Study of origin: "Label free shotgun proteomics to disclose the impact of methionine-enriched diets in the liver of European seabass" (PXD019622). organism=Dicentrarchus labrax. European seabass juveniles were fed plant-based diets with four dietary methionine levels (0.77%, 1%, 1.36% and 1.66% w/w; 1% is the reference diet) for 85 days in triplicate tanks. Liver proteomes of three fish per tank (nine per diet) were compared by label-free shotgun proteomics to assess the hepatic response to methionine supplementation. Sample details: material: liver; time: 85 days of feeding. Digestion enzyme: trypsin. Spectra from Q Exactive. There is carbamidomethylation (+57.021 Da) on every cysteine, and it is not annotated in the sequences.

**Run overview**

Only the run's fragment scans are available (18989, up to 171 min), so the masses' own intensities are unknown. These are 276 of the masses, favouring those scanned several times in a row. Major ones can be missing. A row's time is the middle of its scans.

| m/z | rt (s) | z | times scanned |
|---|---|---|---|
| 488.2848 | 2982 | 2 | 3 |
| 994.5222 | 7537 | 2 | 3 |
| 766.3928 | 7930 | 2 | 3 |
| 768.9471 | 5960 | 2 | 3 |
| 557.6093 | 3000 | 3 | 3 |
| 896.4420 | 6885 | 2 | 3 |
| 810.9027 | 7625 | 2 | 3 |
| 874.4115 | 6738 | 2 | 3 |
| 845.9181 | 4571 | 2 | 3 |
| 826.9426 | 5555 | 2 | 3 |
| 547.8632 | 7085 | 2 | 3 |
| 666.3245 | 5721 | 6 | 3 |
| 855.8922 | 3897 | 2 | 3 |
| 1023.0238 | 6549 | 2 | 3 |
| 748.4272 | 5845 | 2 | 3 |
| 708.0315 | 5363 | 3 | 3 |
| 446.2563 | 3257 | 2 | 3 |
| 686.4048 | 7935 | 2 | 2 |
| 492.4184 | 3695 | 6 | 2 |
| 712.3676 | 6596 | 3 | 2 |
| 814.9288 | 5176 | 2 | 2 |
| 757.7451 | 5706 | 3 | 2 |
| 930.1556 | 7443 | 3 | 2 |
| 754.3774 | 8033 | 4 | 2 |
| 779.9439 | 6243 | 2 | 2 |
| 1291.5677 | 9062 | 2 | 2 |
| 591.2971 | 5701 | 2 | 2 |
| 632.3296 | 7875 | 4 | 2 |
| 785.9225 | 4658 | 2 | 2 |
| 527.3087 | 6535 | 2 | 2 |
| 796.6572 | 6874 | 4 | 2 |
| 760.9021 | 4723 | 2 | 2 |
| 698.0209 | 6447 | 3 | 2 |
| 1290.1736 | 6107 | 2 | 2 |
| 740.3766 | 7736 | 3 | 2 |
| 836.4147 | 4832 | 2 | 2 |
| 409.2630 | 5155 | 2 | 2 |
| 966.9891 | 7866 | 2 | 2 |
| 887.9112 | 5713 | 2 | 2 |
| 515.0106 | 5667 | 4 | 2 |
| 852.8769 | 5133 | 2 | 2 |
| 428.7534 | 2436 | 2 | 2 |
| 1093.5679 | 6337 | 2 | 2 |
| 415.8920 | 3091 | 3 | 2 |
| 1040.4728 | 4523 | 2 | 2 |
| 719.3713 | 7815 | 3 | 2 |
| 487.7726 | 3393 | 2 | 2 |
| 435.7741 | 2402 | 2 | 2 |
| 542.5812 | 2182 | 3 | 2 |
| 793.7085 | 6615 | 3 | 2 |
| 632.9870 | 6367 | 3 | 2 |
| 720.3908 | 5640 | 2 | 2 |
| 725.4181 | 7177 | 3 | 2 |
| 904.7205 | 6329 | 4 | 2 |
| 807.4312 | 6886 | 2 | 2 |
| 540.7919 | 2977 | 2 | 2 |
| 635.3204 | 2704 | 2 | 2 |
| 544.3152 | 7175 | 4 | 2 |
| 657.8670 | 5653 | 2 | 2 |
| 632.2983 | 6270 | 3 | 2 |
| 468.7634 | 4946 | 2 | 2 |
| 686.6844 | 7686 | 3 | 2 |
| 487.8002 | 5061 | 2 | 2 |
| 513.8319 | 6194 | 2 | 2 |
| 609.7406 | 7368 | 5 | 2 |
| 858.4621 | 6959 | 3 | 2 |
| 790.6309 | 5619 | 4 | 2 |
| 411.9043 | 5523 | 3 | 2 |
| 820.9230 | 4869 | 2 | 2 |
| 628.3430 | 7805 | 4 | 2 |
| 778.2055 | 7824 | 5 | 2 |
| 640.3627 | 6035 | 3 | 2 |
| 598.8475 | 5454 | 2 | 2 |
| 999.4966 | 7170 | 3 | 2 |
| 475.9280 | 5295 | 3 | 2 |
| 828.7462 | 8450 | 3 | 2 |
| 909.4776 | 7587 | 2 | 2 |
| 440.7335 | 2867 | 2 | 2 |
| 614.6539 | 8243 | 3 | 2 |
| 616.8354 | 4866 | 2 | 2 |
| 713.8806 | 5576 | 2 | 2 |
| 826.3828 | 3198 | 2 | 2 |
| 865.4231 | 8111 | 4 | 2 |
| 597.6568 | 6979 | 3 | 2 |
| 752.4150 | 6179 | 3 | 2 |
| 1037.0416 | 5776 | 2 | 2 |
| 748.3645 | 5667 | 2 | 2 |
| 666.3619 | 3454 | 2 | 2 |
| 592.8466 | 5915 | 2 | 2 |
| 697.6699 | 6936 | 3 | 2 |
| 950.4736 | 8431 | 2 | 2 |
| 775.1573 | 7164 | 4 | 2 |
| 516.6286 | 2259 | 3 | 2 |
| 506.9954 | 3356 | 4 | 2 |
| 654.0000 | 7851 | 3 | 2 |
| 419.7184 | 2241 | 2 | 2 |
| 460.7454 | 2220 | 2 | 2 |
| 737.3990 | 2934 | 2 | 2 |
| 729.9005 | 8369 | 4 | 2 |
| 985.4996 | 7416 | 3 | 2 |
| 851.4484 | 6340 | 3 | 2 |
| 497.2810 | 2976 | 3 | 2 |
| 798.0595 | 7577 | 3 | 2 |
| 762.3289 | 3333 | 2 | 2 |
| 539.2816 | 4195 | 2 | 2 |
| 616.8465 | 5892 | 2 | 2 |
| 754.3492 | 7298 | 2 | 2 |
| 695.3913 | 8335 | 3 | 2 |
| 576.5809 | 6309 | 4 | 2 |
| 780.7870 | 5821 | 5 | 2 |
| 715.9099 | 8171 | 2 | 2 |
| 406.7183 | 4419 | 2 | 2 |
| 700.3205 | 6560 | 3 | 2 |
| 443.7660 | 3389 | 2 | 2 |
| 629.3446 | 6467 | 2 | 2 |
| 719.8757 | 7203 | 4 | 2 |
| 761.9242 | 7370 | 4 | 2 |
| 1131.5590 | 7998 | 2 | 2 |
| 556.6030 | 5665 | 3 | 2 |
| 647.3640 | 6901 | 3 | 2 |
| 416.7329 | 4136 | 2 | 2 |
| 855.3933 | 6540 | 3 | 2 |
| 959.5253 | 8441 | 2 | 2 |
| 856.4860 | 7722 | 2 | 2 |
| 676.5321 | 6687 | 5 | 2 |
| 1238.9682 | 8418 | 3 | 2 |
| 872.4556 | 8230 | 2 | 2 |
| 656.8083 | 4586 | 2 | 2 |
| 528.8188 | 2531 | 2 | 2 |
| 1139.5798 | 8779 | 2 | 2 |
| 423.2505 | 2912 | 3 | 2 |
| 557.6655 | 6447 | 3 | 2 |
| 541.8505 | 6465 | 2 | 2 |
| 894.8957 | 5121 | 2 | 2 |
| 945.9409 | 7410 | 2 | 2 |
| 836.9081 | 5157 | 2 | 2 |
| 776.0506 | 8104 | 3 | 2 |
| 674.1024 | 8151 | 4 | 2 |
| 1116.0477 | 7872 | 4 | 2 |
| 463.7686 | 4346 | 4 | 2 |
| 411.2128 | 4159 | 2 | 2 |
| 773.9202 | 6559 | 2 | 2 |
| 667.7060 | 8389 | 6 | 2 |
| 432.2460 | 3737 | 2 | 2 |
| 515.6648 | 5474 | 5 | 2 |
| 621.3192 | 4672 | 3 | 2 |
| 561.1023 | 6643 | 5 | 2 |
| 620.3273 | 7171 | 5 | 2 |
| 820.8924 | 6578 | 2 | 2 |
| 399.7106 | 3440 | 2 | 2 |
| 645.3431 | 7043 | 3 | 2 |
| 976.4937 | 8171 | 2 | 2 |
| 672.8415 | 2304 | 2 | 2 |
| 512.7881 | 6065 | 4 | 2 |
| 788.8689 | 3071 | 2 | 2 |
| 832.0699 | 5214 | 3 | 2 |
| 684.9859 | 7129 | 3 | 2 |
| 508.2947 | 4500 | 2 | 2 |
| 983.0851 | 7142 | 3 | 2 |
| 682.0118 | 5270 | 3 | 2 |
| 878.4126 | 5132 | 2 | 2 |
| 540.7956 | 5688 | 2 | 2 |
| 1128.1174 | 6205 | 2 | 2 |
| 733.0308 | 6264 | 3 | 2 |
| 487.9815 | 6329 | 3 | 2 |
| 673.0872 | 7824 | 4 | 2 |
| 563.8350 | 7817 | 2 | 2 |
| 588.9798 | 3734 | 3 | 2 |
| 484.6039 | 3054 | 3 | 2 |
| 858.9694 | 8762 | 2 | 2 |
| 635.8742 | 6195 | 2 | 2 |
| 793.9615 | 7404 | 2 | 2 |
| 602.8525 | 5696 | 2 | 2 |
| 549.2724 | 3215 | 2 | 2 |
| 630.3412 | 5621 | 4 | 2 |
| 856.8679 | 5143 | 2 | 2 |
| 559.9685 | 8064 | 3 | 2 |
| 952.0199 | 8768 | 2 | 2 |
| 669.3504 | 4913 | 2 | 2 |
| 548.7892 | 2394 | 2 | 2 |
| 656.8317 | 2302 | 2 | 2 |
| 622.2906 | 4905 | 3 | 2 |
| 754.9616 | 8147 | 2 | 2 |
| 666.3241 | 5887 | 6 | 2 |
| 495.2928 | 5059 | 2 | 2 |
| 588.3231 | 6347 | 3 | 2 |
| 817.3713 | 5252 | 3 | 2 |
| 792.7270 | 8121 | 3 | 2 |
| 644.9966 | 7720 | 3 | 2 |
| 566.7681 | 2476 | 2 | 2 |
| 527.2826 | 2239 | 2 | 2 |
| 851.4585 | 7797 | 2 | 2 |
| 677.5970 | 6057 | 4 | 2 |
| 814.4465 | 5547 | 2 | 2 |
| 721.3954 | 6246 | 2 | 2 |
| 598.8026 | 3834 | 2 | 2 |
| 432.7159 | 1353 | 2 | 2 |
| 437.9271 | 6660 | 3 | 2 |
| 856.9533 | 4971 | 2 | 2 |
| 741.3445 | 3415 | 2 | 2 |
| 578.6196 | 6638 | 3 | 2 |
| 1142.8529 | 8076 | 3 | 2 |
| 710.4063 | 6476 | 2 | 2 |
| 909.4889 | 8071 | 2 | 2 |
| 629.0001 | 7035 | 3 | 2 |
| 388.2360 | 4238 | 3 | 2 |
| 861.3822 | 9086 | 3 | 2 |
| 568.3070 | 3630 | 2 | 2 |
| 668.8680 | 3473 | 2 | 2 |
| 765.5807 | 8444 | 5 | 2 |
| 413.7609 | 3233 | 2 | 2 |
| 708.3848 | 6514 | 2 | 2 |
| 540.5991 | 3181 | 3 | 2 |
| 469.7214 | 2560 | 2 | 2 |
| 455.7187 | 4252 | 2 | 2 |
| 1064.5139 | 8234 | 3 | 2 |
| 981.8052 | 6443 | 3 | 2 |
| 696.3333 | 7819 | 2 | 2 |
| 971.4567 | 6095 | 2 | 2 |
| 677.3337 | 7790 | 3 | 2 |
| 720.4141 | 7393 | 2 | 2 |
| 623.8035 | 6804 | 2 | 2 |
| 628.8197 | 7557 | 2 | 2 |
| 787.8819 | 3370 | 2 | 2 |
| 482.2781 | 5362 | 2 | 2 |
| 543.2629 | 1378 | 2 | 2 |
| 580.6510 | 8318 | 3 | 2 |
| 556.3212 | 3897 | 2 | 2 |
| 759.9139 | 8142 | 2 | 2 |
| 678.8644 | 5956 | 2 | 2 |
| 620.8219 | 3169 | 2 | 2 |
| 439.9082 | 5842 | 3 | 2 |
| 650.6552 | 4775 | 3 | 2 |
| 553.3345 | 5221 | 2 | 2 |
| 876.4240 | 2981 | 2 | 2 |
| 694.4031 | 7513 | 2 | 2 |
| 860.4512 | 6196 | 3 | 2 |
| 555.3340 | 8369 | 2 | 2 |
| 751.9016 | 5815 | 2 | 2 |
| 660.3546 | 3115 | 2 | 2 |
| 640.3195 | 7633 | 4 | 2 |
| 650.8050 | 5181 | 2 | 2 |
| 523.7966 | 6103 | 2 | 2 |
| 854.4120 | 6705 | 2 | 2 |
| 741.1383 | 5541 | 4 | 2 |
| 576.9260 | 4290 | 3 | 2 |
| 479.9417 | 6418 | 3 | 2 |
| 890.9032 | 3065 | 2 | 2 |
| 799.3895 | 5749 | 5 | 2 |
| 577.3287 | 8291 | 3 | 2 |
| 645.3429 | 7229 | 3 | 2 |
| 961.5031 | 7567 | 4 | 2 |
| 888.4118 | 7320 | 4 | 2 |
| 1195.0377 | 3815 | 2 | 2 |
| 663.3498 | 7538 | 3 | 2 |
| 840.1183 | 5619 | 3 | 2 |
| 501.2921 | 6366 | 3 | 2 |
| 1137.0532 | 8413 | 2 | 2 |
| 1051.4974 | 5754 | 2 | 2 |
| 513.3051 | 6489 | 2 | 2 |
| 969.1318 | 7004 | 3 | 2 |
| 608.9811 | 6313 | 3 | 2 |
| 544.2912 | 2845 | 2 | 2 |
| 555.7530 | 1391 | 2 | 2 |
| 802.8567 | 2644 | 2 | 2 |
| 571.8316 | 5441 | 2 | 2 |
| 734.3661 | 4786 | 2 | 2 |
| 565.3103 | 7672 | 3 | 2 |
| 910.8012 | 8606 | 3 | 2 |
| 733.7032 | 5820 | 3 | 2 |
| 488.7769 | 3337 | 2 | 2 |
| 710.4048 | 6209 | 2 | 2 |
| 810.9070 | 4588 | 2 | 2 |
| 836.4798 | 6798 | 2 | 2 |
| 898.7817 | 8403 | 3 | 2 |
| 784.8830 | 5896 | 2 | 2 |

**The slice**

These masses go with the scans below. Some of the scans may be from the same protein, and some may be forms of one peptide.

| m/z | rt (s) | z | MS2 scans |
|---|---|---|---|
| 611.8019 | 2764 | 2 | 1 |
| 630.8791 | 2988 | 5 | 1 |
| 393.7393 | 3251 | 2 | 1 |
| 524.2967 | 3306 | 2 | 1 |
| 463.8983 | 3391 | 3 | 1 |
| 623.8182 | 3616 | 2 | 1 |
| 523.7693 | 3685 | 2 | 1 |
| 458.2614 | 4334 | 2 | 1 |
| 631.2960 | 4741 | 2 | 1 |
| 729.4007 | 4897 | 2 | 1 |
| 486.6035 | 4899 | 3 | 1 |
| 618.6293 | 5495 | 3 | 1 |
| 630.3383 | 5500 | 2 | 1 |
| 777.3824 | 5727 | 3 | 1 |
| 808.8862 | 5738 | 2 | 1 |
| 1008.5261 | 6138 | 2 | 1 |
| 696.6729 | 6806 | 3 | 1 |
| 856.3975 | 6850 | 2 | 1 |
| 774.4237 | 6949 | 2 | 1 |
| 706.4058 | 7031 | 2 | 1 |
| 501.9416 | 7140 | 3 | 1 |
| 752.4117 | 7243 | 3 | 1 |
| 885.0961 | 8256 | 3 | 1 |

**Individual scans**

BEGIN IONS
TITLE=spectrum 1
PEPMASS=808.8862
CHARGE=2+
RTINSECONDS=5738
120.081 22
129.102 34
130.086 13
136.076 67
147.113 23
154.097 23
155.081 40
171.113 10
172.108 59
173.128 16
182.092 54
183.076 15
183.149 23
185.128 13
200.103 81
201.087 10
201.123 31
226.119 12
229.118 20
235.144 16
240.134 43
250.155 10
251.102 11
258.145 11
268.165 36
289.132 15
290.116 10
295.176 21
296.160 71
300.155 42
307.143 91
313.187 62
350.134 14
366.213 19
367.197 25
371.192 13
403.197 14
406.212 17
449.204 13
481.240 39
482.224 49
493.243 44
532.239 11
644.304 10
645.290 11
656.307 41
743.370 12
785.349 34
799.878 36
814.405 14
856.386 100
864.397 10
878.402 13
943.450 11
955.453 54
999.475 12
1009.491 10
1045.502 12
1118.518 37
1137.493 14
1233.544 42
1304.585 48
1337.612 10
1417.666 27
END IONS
Interpreted peaks:
129.10	y1-H2O
130.09	y1-NH3
136.08	Imm-Y
147.11	y1
171.11	internal-VA
172.11	a2
182.09	b2-H2O
183.08	b2-NH3
185.13	internal-AI
200.10	b2
201.09	internal-AE
251.10	internal-YS
289.13	y2-H2O
290.12	y2-NH3
295.18	b3-H2O
296.16	b3-NH3
300.16	internal-IAD
307.14	y2
313.19	b3
350.13	internal-ADY
366.21	b4-H2O
367.20	b4-NH3
371.19	internal-AIAD
406.21	y3
449.20	internal-ADYV
481.24	b5-H2O
482.22	b5-NH3
493.24	y4
644.30	b6-H2O
645.29	b6-NH3
656.31	y5
743.37	b7-H2O
785.35	y6
799.88	p-H2O++
814.41	b8-H2O
856.39	y7
943.45	b9-H2O
955.45	y8
1118.52	y9
1233.54	y10
1304.59	y11
1417.67	y12
Sequence: QAIADYVAEYSVCK
Conf.: firm
Competing matches: none found
From: Complement component C9 (A0A8C4F532)

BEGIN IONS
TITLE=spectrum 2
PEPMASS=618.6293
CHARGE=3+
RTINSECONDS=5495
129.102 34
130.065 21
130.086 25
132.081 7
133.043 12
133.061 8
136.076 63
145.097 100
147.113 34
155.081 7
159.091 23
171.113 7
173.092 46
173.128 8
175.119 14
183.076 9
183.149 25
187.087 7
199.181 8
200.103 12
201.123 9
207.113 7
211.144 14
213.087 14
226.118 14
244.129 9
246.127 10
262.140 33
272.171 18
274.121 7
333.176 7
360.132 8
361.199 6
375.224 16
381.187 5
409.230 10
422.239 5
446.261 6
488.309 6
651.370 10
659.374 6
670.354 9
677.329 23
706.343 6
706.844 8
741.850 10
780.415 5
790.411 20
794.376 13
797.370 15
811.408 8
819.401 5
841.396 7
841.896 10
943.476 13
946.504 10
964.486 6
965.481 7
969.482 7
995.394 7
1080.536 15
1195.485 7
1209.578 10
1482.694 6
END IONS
Interpreted peaks: none made
Sequence: unidentified

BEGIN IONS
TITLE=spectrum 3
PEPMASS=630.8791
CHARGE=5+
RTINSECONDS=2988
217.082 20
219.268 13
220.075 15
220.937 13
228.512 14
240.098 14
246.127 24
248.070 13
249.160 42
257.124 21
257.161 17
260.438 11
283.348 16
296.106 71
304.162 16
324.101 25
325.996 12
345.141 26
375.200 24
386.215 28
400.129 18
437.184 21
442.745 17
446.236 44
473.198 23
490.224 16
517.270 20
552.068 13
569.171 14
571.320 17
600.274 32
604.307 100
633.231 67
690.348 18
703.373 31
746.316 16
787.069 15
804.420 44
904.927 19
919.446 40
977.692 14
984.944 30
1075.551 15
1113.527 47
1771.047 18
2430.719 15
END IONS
Interpreted peaks:
217.08	b2
220.08	internal-CS-CO
248.07	internal-CS
257.12	internal-QQ
296.11	internal-CY-CO
304.16	y2
324.10	internal-CY
345.14	b3
375.20	y3
437.18	internal-ICY
446.24	y4
473.20	b4
517.27	y5
604.31	y6
633.23	b5
703.37	y7
746.32	b6
804.42	y8
904.93	y17++
919.45	y9
984.94	y18++
1113.53	y11
Sequence: TDQQCICYLCSVDEHKGHDTVSAAAER
Conf.: firm
Competing matches: none found
From: Tripartite motif-containing protein 16 (A0A8P4FZ62)

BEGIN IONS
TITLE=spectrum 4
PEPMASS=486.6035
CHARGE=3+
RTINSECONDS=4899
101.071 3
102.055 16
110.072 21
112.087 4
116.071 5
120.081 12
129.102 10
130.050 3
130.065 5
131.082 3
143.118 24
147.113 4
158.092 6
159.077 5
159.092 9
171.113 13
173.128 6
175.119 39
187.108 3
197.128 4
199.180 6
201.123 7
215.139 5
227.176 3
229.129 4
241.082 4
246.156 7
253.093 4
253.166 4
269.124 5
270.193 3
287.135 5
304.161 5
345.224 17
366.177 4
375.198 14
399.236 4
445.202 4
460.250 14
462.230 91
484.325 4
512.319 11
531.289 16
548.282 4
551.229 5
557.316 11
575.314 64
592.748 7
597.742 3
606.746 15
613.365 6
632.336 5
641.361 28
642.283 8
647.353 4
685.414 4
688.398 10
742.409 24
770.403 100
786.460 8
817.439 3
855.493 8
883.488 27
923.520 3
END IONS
Interpreted peaks:
102.06	Imm-E
112.09	Imm-R-NH3
131.08	internal-SA-CO
158.09	y1-NH3
159.08	internal-SA
173.13	internal-LS-CO
175.12	y1
199.18	internal-IL-CO
201.12	internal-LS
227.18	internal-IL
253.17	b2-NH3
270.19	b2
287.14	y2-NH3
304.16	y2
375.20	y3
399.24	b3
445.20	y4-NH3
462.23	y4
484.33	a4
512.32	b4
575.31	y5
613.37	a5
641.36	b5
688.40	y6
742.41	a6
770.40	b6
817.44	y7
855.49	a7
883.49	b7
Sequence: IRELEEILSAER
Conf.: firm
Competing matches: none found
From: Lamin B2 (lmnb2, A0A8C4HKN0)

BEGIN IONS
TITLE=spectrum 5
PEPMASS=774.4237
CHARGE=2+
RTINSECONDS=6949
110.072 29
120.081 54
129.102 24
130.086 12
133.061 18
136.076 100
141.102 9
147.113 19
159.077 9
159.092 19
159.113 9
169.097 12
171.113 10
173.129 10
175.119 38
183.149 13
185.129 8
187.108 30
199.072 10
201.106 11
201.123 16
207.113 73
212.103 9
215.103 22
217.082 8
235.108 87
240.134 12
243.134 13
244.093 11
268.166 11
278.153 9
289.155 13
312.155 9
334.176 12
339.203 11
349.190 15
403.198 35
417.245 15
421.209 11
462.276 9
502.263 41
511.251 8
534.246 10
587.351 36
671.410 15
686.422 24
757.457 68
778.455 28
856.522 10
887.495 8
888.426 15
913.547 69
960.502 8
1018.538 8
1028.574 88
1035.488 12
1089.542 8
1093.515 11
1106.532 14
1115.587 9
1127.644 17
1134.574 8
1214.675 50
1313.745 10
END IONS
Interpreted peaks:
136.08	Imm-Y
159.11	internal-VS-CO
169.10	internal-VS-H2O
171.11	internal-VA
175.12	y1
187.11	internal-VS
207.11	a2
215.10	internal-VD
235.11	b2
243.13	internal-LE
334.18	b3
403.20	b4-H2O
417.25	y3
421.21	b4
502.26	b5-H2O
587.35	y5
686.42	y6
757.46	y7
856.52	y8
913.55	y9
1028.57	y10
1127.64	y11
1214.68	y12
1313.75	y13
Sequence: AYVSVDGVAVGILER
Conf.: firm
Competing matches: none found
From: Beta-galactosidase (glb1, A0A8C4EBX0)

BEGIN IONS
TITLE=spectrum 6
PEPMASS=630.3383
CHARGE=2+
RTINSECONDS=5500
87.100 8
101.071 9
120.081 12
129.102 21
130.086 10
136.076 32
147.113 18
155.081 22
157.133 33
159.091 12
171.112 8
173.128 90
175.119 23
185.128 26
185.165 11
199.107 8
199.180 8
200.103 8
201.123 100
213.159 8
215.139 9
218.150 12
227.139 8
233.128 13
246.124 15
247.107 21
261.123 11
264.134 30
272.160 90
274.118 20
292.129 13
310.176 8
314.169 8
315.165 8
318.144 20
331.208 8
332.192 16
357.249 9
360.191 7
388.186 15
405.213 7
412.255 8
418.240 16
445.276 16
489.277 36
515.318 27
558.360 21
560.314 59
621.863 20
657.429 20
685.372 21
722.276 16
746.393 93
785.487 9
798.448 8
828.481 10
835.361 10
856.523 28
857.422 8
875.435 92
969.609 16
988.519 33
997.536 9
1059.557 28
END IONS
Interpreted peaks:
157.13	internal-LA-CO
159.09	Imm-W
173.13	a2
175.12	y1
185.13	internal-LA
201.12	b2
272.16	b3
314.17	internal-AIE
315.17	internal-ASGV
331.21	y3
418.24	y4
489.28	y5
560.31	y6
746.39	y7
857.42	y8-H2O
875.44	y8
988.52	y9
1059.56	y10
Sequence: SLAIEWAASGVR
Conf.: firm
Competing matches: none found
From: Peroxisomal trans-2-enoyl-CoA reductase (A0A8C4II00)
Likely interfering peptide: QYIAQVLLNAK/2 at m/z 630.87, with y1 147.11, y2 218.15, b2 292.13, y3 332.19, b3 405.21, y4 445.28, y5 558.36, y6 657.43, y7 785.49, y8 856.52, y9 969.61

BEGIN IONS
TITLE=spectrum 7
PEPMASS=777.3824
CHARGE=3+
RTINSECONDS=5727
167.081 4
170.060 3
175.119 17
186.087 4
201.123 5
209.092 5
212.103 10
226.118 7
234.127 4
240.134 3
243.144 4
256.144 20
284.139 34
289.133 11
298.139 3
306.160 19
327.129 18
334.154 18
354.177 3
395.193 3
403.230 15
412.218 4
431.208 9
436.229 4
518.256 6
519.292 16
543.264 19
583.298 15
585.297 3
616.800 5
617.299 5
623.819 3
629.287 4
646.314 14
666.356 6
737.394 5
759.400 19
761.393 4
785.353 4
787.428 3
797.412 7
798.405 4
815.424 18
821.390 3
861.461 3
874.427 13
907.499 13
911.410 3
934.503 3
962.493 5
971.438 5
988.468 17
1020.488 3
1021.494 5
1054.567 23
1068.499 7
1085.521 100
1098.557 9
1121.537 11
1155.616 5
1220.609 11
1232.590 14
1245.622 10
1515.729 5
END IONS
Interpreted peaks:
175.12	y1
201.12	internal-TV
212.10	internal-PN
226.12	b2-NH3
243.14	b2
256.14	internal-PW-CO
284.14	internal-PW
306.16	internal-WF-CO
327.13	internal-PND
334.15	internal-WF
354.18	b3-H2O
403.23	y3
431.21	internal-PWF
518.26	y4
543.26	y9++
616.80	y10++
617.30	y10++ M+1
629.29	y5-NH3
646.31	y5
759.40	y6
787.43	a7
797.41	b7-H2O
798.41	b7-NH3
815.42	b7
874.43	y7
971.44	y8-NH3
988.47	y8
1068.50	y9-NH3
1085.52	y9
1098.56	b9
1232.59	y10
1245.62	b10
1515.73	y12
Sequence: NKEKDTVPWFPNDIQDLDR
Conf.: firm
Competing matches: none found
From: Phenylalanine-4-hydroxylase (pah, A0A8C4NXA4)

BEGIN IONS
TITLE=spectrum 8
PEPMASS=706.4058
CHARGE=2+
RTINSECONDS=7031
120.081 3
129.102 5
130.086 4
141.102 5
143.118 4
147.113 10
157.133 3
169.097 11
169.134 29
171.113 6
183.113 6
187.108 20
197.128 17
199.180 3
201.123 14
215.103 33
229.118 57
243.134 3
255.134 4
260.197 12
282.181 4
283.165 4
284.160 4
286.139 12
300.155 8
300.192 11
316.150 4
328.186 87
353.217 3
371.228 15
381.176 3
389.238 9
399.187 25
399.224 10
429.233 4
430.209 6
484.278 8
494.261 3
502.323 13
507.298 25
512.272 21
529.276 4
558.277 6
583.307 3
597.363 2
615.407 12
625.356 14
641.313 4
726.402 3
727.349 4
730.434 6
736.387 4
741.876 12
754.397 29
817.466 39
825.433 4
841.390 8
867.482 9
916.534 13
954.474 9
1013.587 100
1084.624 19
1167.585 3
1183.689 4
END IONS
Interpreted peaks:
129.10	y1-H2O
130.09	y1-NH3
141.10	internal-AP-CO
143.12	internal-VA-CO
147.11	y1
169.10	internal-AP
169.13	internal-PV-CO
171.11	internal-VA
187.11	internal-VS
197.13	internal-PV
201.12	a2
229.12	b2
243.13	internal-IE
260.20	y2
284.16	internal-PVS
286.14	internal-DVA
300.19	a3
316.15	internal-SDI
328.19	b3
371.23	y3-H2O
389.24	y3
399.19	internal-PVSD
399.22	b4
429.23	internal-SDII
502.32	y4
507.30	y9++
512.27	internal-PVSDI
615.41	y5
625.36	internal-PVSDII
730.43	y6
817.47	y7
916.53	y8
1013.59	y9
1084.62	y10
1183.69	y11
Sequence: LDVAPVSDIIEIK
Conf.: firm
Competing matches: none found
From: Electron transfer flavoprotein subunit alpha (etfa, A0A8C4FC33)
Likely interfering peptide: DVILPVPAFNVINGGSHAGNK/3 at m/z 707.05, with b2 215.10, y8 727.35, y9 841.39, y10 954.47, y12 1167.59

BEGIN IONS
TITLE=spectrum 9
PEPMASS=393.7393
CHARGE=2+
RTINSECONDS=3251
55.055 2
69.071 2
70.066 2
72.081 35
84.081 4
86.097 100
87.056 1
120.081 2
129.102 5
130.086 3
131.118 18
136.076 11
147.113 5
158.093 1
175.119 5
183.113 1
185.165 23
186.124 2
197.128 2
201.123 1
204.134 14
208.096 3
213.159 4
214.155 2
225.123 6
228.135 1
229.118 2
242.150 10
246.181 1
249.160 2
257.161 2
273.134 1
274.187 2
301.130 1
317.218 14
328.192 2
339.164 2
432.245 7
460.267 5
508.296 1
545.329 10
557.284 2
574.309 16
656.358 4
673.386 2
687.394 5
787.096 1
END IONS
Interpreted peaks:
84.08	Imm-K-NH3
86.10	Imm-L/I
129.10	y1-H2O
130.09	y1-NH3
147.11	y1
186.12	y2-H2O
201.12	internal-ID-CO
204.13	y2
214.16	a2
225.12	b2-NH3
229.12	internal-ID
242.15	b2
317.22	y3
328.19	y6-H2O++
432.25	y4
545.33	y5
656.36	y6-NH3
673.39	y6
Sequence: LQIDLGK
Conf.: firm
Competing matches: none found
From: Lamin B2 (lmnb2, A0A8C4HKN0)

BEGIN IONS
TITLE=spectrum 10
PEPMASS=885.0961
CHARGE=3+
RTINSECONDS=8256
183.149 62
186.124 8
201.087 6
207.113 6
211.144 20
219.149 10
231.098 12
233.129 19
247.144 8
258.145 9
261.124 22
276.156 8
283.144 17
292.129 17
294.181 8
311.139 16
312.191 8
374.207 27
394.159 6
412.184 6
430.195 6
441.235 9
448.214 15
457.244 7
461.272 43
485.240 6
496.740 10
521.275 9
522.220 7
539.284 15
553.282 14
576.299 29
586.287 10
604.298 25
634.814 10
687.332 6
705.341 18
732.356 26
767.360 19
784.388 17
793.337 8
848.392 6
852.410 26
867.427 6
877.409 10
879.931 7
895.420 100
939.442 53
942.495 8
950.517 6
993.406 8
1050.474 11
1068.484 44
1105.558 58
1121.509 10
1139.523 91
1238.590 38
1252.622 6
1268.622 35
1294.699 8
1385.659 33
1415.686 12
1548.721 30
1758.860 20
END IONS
Interpreted peaks:
183.15	internal-PI-CO
186.12	internal-GK
201.09	internal-AE
211.14	internal-PI
219.15	internal-FV-CO
231.10	internal-TE
233.13	a2
247.14	internal-FV
258.15	y2-H2O
261.12	b2
276.16	y2
283.14	internal-YF-CO
292.13	internal-YQ
311.14	internal-YF
374.21	b3
394.16	internal-TEY
430.20	internal-EDGK
457.24	b4-H2O
461.27	y4
521.28	internal-PIYF
522.22	internal-TEYQ
576.30	y5
586.29	b5-H2O
604.30	b5
687.33	y6-H2O
705.34	y6
767.36	b6
852.41	y7
867.43	a7
877.41	b7-H2O
879.93	y15++
895.42	b7
939.44	y8
1050.47	y9-H2O
1068.48	y9
1105.56	b9
1121.51	y10-H2O
1139.52	y10
1238.59	y11
1268.62	b10
1385.66	y12
1415.69	b11
1548.72	y13
1758.86	y15
Sequence: PYITEYQPIYFVAESFEDGKEK
Conf.: tentative
Competing matches: YPITEYQPIYFVAESFEDGKEK - speculative

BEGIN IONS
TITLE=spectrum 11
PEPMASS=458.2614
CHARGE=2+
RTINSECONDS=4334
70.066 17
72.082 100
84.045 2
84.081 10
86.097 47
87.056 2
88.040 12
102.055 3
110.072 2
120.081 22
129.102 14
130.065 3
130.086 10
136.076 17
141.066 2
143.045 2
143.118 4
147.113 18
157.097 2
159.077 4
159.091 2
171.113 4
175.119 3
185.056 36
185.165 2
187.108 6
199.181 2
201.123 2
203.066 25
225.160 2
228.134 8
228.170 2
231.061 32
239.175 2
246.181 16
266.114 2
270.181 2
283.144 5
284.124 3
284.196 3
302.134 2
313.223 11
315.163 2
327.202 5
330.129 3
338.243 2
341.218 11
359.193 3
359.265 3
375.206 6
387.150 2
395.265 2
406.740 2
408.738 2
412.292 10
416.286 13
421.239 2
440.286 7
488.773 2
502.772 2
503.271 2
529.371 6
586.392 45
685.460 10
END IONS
Interpreted peaks:
72.08	Imm-V
84.08	Imm-K-NH3
86.10	Imm-L/I
88.04	a1
129.10	y1-H2O
130.09	y1-NH3
143.12	internal-GL-CO
147.11	y1
157.10	internal-VG
171.11	internal-GL
203.07	a2
228.13	internal-GLG
228.17	y2-H2O
231.06	b2
246.18	y2
270.18	internal-VGL
284.20	internal-LGL
302.13	a3
327.20	internal-VGLG
330.13	b3
341.22	internal-GLGL
359.27	y3
387.15	b4
416.29	y4
529.37	y5
586.39	y6
685.46	y7
Sequence: DDVGLGLVK
Conf.: firm
Competing matches: none found
From: Staphylococcal nuclease domain-containing protein (snd1, A0A8P4FZI6)

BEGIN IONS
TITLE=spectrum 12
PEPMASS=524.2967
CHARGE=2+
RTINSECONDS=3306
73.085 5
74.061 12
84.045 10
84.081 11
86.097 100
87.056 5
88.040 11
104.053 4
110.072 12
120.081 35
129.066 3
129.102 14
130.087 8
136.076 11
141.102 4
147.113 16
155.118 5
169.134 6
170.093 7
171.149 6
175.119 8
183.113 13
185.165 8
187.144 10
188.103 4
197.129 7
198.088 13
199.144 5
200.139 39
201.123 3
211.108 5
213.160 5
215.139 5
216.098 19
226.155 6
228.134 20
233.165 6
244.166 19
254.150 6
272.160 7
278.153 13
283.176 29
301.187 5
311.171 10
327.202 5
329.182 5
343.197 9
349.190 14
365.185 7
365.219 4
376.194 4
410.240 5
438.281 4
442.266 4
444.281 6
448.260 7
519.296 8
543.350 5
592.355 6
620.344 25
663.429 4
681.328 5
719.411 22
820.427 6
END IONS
Interpreted peaks:
74.06	Imm-T
84.08	Imm-K-NH3
86.10	Imm-L/I
87.06	a2
104.05	Imm-M
129.10	y1-H2O
130.09	y1-NH3
147.11	y1
188.10	a3
198.09	b3-H2O
216.10	b3
254.15	internal-GTL-H2O
272.16	internal-GTL
278.15	y2
301.19	a4
311.17	b4-H2O
329.18	b4
343.20	internal-TAVA
349.19	y3
410.24	b5-H2O
448.26	y4
519.30	y5
620.34	y6
719.41	y7
Sequence: GGTLVTAVAMK
Conf.: firm
Competing matches: none found
From: Complement component C9 (A0A8C4F532)

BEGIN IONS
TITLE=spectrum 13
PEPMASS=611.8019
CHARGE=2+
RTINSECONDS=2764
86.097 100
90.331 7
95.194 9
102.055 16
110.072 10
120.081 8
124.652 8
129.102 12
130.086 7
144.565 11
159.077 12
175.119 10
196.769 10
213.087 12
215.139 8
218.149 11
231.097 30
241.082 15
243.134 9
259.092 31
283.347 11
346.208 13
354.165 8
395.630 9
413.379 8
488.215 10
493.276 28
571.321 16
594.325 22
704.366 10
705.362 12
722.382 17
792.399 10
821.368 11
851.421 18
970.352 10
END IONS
Interpreted peaks:
86.10	Imm-L/I
102.06	a1
120.08	Imm-F
129.10	y1-H2O
130.09	y1-NH3
215.14	internal-EL-CO
218.15	y2
231.10	a2
241.08	b2-H2O
243.13	internal-EL
259.09	b2
346.21	y3
354.17	b3-H2O
493.28	y4
594.33	y5
704.37	y6-H2O
705.36	y6-NH3
722.38	y6
851.42	y7
Sequence: EELEQTFQAK
Conf.: firm
Competing matches: none found
From: Lamin B2 (lmnb2, A0A8C4HKN0)

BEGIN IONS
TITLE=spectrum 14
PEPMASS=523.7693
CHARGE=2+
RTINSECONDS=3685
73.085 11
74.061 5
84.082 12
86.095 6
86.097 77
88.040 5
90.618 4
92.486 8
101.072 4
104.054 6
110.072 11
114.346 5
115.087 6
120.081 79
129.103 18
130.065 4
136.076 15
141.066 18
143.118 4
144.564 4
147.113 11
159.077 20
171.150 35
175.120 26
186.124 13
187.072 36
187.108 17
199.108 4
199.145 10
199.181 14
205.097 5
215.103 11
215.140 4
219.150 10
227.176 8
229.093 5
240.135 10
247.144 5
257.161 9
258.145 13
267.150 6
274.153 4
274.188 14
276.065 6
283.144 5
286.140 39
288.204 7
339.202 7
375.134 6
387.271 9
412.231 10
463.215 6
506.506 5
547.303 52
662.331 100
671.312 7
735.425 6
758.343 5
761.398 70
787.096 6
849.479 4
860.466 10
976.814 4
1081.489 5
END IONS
Interpreted peaks:
86.10	Imm-L/I
88.04	Imm-D
159.08	a2
171.15	internal-VV-CO
175.12	y1
187.07	b2
187.11	internal-DV-CO
199.15	internal-VV
215.10	internal-DV
257.16	y2-NH3
258.15	a3
274.15	y4++
274.19	y2
276.07	internal-DC
286.14	b3
375.13	internal-VDC
387.27	y3
547.30	y4
662.33	y5
761.40	y6
860.47	y7
Sequence: ADVVDCIVR
Conf.: firm
Competing matches: none found
From: Staphylococcal nuclease domain-containing protein (snd1, A0A8P4FZI6)

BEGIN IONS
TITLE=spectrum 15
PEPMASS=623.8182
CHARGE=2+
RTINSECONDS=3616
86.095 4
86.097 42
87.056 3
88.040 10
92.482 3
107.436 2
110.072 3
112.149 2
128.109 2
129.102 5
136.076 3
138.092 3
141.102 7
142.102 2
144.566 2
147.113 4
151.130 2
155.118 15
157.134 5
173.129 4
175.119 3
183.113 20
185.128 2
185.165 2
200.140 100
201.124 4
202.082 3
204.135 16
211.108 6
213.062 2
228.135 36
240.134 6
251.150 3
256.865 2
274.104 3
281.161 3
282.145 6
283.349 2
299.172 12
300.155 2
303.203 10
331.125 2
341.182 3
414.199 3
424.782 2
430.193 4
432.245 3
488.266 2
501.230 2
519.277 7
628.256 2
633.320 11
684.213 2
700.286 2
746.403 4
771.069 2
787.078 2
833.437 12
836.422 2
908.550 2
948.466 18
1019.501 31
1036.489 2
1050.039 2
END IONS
Interpreted peaks:
86.10	Imm-L/I
87.06	a1
88.04	Imm-D
129.10	y1-H2O
147.11	y1
157.13	internal-LA-CO
173.13	internal-SI-CO
183.11	internal-SI-H2O
185.13	internal-LA
200.14	a2
201.12	internal-SI
202.08	internal-NS
204.14	y2
211.11	b2-NH3
228.14	b2
274.10	internal-ADS
281.16	b3-H2O
282.15	b3-NH3
299.17	b3
300.16	internal-LAD
303.20	y3
331.13	internal-NSE
414.20	b4
430.19	internal-DSIN
432.25	y4
501.23	b5
519.28	y5
633.32	y6
746.40	y7
833.44	y8
948.47	y9
1019.50	y10
Sequence: NLADSINSEVGK
Conf.: firm
Competing matches: none found
From: Phenylalanine-4-hydroxylase (pah, A0A8C4NXA4)

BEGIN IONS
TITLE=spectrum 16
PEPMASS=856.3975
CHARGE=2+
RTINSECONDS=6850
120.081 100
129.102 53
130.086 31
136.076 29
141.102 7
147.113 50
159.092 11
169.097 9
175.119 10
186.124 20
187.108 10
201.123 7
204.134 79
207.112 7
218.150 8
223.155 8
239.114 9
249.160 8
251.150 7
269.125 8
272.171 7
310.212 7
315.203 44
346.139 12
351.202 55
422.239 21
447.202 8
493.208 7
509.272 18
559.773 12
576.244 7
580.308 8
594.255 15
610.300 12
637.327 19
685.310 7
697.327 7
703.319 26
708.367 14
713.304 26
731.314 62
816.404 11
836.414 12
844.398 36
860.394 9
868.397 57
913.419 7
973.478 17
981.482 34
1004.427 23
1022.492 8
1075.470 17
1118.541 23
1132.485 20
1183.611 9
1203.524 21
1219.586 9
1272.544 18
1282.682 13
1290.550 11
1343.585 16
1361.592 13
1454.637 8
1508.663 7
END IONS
Interpreted peaks:
120.08	Imm-F
129.10	y1-H2O
130.09	y1-NH3
147.11	y1
186.12	y2-H2O
187.11	y2-NH3
204.13	y2
223.16	internal-HI-CO
239.11	internal-TH
251.15	internal-HI
346.14	b3
351.20	y3
422.24	y4
493.21	b4
509.27	y5
559.77	y11++
576.24	b5-H2O
580.31	y6
594.26	b5
610.30	y12++
637.33	y7
703.32	a6
708.37	y8
713.30	b6-H2O
731.31	b6
816.40	a7
844.40	b7
868.40	y9
981.48	y10
1004.43	b8
1075.47	b9
1118.54	y11
1132.49	b10
1203.52	b11
1219.59	y12
1272.54	b12-H2O
1290.55	b12
1343.59	b13-H2O
1361.59	b13
1508.66	b14
Sequence: (pyro)-QFSFTHICAGASAFGK
Conf.: firm
Competing matches: none found
From: Electron transfer flavoprotein subunit alpha (etfa, A0A8C4FC33)

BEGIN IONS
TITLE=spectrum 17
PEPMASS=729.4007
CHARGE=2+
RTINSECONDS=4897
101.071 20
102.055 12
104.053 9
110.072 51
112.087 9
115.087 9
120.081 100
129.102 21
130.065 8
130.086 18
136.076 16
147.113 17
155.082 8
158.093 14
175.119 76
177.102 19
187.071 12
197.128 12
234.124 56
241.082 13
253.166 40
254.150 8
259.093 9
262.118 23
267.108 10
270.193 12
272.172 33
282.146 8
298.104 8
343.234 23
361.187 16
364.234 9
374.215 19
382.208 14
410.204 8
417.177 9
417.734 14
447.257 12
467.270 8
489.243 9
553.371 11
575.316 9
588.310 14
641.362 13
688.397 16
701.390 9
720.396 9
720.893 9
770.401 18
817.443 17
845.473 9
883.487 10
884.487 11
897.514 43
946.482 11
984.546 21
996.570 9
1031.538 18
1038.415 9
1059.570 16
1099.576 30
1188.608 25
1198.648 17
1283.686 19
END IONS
The same neutral mass as scan 4, in a different charge state and at about the same time. The peaks in common include scan 4's b2, b5, b6, b7, y1, y5, y6 and y7.
Interpreted peaks:
102.06	Imm-E
112.09	Imm-R-NH3
158.09	y1-NH3
175.12	y1
253.17	b2-NH3
270.19	b2
382.21	b3-NH3
575.32	y5
641.36	b5
688.40	y6
720.40	p-H2O++
720.89	p-NH3++
770.40	b6
817.44	y7
883.49	b7
884.49	b7 M+1
946.48	y8
996.57	b8
1059.57	y9
1188.61	y10
1283.69	b11
Sequence: IRELEEILSAER
Conf.: firm
Competing matches: none found
From: Lamin B2 (lmnb2, A0A8C4HKN0)
Likely interfering peptide: NFVDSPVIVDAQR/2 at m/z 730.38, with b2 262.12, b3 361.19, y3 374.22, y4 489.24, y5 588.31, y6 701.39, y8 897.51, y9 984.55, y10 1099.58, y11 1198.65

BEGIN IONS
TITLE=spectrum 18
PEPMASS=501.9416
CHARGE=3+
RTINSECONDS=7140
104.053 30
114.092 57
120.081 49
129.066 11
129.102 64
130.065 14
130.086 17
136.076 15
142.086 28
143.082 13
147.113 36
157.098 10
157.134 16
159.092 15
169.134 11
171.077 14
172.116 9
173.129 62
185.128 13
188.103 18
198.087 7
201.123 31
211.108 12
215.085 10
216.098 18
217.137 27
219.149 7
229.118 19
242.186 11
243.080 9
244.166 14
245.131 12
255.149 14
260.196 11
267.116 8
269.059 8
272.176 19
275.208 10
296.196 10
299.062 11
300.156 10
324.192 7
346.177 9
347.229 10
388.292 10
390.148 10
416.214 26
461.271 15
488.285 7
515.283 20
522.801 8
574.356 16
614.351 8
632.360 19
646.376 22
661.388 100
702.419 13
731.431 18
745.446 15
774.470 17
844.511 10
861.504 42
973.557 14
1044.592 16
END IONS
Interpreted peaks:
104.05	Imm-M
129.10	y1-H2O
130.09	y1-NH3
147.11	y1
188.10	a2
198.09	b2-H2O
216.10	b2
275.21	y2
388.29	y3
522.80	y9++
614.35	y5-H2O
632.36	y5
731.43	y6
844.51	y7
973.56	y8
1044.59	y9
Sequence: NTMLAELVEDLKK
Conf.: good
Competing matches: none found

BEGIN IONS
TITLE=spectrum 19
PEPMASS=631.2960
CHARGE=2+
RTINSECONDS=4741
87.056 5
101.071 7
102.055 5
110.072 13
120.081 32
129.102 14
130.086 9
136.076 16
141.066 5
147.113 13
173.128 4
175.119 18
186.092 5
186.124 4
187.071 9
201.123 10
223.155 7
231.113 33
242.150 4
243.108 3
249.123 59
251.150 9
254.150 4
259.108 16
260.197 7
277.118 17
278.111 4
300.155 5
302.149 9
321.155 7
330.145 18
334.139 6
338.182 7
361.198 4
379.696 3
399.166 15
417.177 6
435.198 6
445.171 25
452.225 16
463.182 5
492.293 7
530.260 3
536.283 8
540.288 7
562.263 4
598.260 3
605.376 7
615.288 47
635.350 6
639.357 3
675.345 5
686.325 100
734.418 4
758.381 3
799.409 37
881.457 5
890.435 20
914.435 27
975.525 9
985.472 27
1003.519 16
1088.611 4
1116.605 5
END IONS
Interpreted peaks:
87.06	Imm-N
102.06	a1
120.08	Imm-F
136.08	Imm-Y
175.12	y1
187.07	internal-AD
249.12	a2
259.11	b2-H2O
277.12	b2
278.11	internal-YN
300.16	internal-ADI
321.16	y2-NH3
330.15	b3-H2O
334.14	internal-FAD
338.18	y2
435.20	y3-NH3
445.17	b4-H2O
452.23	y3
463.18	b4
598.26	y4-NH3
615.29	y4
686.33	y5
799.41	y6
914.44	y7
985.47	y8
Sequence: EFADIAYNYR
Conf.: firm
Competing matches: none found
From: Phenylalanine-4-hydroxylase (pah, A0A8C4NXA4)

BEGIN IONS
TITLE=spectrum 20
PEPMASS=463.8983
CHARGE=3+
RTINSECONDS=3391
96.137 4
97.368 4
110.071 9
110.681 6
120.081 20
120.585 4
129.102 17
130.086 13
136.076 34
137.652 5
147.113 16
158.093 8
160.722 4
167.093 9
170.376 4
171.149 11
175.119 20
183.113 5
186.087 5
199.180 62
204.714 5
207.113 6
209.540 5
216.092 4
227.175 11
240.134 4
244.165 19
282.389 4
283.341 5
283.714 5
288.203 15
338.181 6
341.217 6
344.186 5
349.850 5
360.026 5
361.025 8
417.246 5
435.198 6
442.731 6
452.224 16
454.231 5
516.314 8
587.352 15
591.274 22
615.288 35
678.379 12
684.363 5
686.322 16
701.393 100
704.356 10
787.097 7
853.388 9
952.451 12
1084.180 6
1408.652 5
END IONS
Against scan 19, this peptide measures about 128.10 Da heavier. The peaks in common include that scan's y1, y2, y3, y4 and y5. Shifted by that mass: that scan's b4 to 591.27 (b5 here).
Interpreted peaks:
120.08	Imm-F
136.08	Imm-Y
158.09	y1-NH3
175.12	y1
240.13	b2-H2O
338.18	y2
435.20	y3-NH3
452.22	y3
591.27	b5
615.29	y4
686.32	y5
704.36	b6
Sequence: KEFADIAYNYR
Conf.: firm
Competing matches: none found
From: Phenylalanine-4-hydroxylase (pah, A0A8C4NXA4)

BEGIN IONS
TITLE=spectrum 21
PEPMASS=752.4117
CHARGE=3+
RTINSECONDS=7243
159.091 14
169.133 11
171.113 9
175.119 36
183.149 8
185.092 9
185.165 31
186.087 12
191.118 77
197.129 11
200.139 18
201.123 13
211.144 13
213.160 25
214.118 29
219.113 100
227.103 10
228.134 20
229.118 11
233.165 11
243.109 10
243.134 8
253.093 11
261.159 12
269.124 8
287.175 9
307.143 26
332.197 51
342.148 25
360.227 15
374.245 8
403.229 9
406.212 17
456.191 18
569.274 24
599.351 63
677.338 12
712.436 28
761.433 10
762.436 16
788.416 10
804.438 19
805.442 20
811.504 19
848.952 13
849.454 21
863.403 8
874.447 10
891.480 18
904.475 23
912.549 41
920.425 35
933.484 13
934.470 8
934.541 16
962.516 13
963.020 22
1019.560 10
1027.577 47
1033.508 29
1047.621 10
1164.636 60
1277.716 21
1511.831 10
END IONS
Interpreted peaks:
169.13	internal-PV-CO
175.12	y1
183.15	internal-LP-CO
185.17	internal-IV-CO
186.09	internal-NA
191.12	a2
197.13	internal-PV
200.14	internal-VQ-CO
201.12	internal-TV
211.14	internal-LP
213.16	internal-IV
219.11	b2
228.13	internal-VQ
229.12	internal-VE
233.17	internal-FI-CO
243.11	internal-QN
253.09	internal-HD
261.16	internal-FI
332.20	b3
360.23	internal-FIV
403.23	y3
599.35	y5
712.44	y6
811.50	y7
848.95	y15++
849.45	y15++ M+1
904.48	y16-NH3++
912.55	y8
962.52	y17++
963.02	y17++ M+1
1027.58	y9
1164.64	y10
1277.72	y11
1511.83	y13
Sequence: AFIVQNASFLHDTVLPVVER
Conf.: firm
Competing matches: none found
From: Exocyst complex component 8 (exoc8, A0A8C4E227)

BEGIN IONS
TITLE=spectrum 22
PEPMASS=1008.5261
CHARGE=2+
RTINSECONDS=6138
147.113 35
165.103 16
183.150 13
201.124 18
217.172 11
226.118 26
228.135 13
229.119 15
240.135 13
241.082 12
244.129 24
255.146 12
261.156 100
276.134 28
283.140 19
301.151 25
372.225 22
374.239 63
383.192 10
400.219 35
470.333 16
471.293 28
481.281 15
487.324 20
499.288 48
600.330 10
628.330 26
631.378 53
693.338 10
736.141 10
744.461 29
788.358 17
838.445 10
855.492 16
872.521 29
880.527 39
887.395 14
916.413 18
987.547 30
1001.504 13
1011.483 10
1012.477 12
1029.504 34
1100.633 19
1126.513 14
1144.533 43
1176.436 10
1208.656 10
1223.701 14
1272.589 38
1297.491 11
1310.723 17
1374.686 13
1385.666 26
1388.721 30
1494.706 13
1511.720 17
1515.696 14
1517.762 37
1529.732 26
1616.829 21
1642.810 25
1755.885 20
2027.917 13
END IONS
Interpreted peaks:
147.11	y1
201.12	internal-SI
228.14	internal-IN
229.12	internal-VE
244.13	y2-NH3
261.16	y2
283.14	b3-H2O
301.15	b3
372.23	a4
374.24	y3
383.19	b4-NH3
400.22	b4
471.29	a5
481.28	b5-H2O
487.32	y4
499.29	b5
628.33	b6
631.38	y6
693.34	b12++
744.46	y7
788.36	b7
855.49	y8-NH3
872.52	y8
916.41	b8
987.55	y9
1001.50	a9
1012.48	b9-NH3
1029.50	b9
1100.63	y10
1126.51	b10-H2O
1144.53	b10
1272.59	b11
1385.67	b12
1388.72	y12
1511.72	b14-H2O
1517.76	y13
1529.73	b14
1616.83	y14
1642.81	b15
1755.89	b16
Sequence: KGDVVECQIDQLGSIINK
Conf.: firm
Competing matches: none found
From: Fumarylacetoacetate hydrolase domain containing 2A (A0A8C4IHH5)

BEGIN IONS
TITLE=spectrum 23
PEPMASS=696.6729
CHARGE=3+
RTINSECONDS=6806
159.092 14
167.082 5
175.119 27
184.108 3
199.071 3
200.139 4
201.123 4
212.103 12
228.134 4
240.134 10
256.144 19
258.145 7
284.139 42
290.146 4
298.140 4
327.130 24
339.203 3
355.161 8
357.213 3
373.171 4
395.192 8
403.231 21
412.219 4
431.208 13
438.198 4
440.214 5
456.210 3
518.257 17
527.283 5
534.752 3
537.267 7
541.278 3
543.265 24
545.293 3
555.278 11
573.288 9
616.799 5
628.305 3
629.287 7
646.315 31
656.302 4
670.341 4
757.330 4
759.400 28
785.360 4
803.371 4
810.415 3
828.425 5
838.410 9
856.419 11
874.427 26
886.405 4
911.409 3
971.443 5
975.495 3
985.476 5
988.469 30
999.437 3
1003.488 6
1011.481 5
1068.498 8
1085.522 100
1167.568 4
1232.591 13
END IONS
Relative to scan 7, this peptide measures about 242.13 Da lighter. Recurring here: that scan's y5, y6, y7, y8, y9, y9++, y10 and y10++. Moved by the same mass: scan 7's b7 to 573.29 (b5 here), b9 to 856.42 (b7 here), b10 to 1003.49 (b8 here).
Interpreted peaks:
159.09	Imm-W
175.12	y1
184.11	internal-PN-CO
201.12	internal-TV
212.10	internal-PN
240.13	b2-H2O
256.14	internal-PW-CO
258.15	b2
284.14	internal-PW
290.15	y2
327.13	internal-PND
355.16	b3-H2O
373.17	b3
403.23	y3
431.21	internal-PWF
440.21	internal-PNDI
456.21	b4-H2O
518.26	y4
534.75	y9-NH3++
543.27	y9++
545.29	a5
555.28	b5-H2O
573.29	b5
616.80	y10++
628.31	y5-H2O
629.29	y5-NH3
646.32	y5
656.30	b11-H2O++
670.34	b6
757.33	internal-PWFPND
759.40	y6
828.43	a7
838.41	b7-H2O
856.42	b7
874.43	y7
971.44	y8-NH3
975.50	a8
985.48	b8-H2O
988.47	y8
1003.49	b8
1068.50	y9-NH3
1085.52	y9
1232.59	y10
Sequence: EKDTVPWFPNDIQDLDR
Conf.: firm
Competing matches: none found
From: Phenylalanine-4-hydroxylase (pah, A0A8C4NXA4)

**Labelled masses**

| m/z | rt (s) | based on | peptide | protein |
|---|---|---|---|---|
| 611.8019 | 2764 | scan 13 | EELEQTFQAK | lmnb2 |
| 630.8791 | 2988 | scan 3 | TDQQCICYLCSVDEHKGHDTVSAAAER | Tripartite motif-containing protein 16 (A0A8P4FZ62) |
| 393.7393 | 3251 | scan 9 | LQIDLGK | lmnb2 |
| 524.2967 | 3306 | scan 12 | GGTLVTAVAMK | Complement component C9 (A0A8C4F532) |
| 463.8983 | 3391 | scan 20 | KEFADIAYNYR | pah |
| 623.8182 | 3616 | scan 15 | NLADSINSEVGK | pah |
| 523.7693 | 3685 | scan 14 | ADVVDCIVR | snd1 |
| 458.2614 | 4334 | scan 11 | DDVGLGLVK | snd1 |
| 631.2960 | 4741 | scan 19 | EFADIAYNYR | pah |
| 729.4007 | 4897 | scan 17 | IRELEEILSAER | lmnb2 |
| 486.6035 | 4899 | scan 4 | IRELEEILSAER | lmnb2 |
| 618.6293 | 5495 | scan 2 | unknown | - |
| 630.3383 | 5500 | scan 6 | SLAIEWAASGVR | Peroxisomal trans-2-enoyl-CoA reductase (A0A8C4II00) |
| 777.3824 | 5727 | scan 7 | NKEKDTVPWFPNDIQDLDR | pah |
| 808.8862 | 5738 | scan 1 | QAIADYVAEYSVCK | Complement component C9 (A0A8C4F532) |
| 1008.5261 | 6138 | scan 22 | KGDVVECQIDQLGSIINK | Fumarylacetoacetate hydrolase domain containing 2A (A0A8C4IHH5) |
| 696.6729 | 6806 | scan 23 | EKDTVPWFPNDIQDLDR | pah |
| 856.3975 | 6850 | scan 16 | (pyro)-QFSFTHICAGASAFGK | etfa |
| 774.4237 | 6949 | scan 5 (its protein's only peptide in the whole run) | AYVSVDGVAVGILER | glb1 (rests on one peptide) |
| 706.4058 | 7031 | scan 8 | LDVAPVSDIIEIK | etfa |
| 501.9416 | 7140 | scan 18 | NTMLAELVEDLKK | - |
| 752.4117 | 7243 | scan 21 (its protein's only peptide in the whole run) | AFIVQNASFLHDTVLPVVER | exoc8 (rests on one peptide) |
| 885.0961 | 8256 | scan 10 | PYITEYQPIYFVAESFEDGKEK (uncertain) | - |

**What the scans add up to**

- Scans 1 and 12: 2 peptides of Complement component C9 (A0A8C4F532). These scans cover residues 483-493 and 548-561 of its 654 residues.
- Scans 4, 9, 13 and 17: 3 peptides of Lamin B2 (lmnb2, A0A8C4HKN0). These scans cover residues 125-131, 284-293 and 343-354 of its 631 residues.
- Scans 7, 15, 19, 20 and 23: 5 peptides of Phenylalanine-4-hydroxylase (pah, A0A8C4NXA4). These scans cover residues 120-138, 167-177 and 440-451 of its 460 residues.
- Scans 8 and 16: 2 peptides of Electron transfer flavoprotein subunit alpha (etfa, A0A8C4FC33). These scans cover residues 103-118 and 128-140 of its 332 residues.
- Scans 11 and 14: 2 peptides of Staphylococcal nuclease domain-containing protein (snd1, A0A8P4FZI6). These scans cover residues 812-820 and 850-858 of its 911 residues.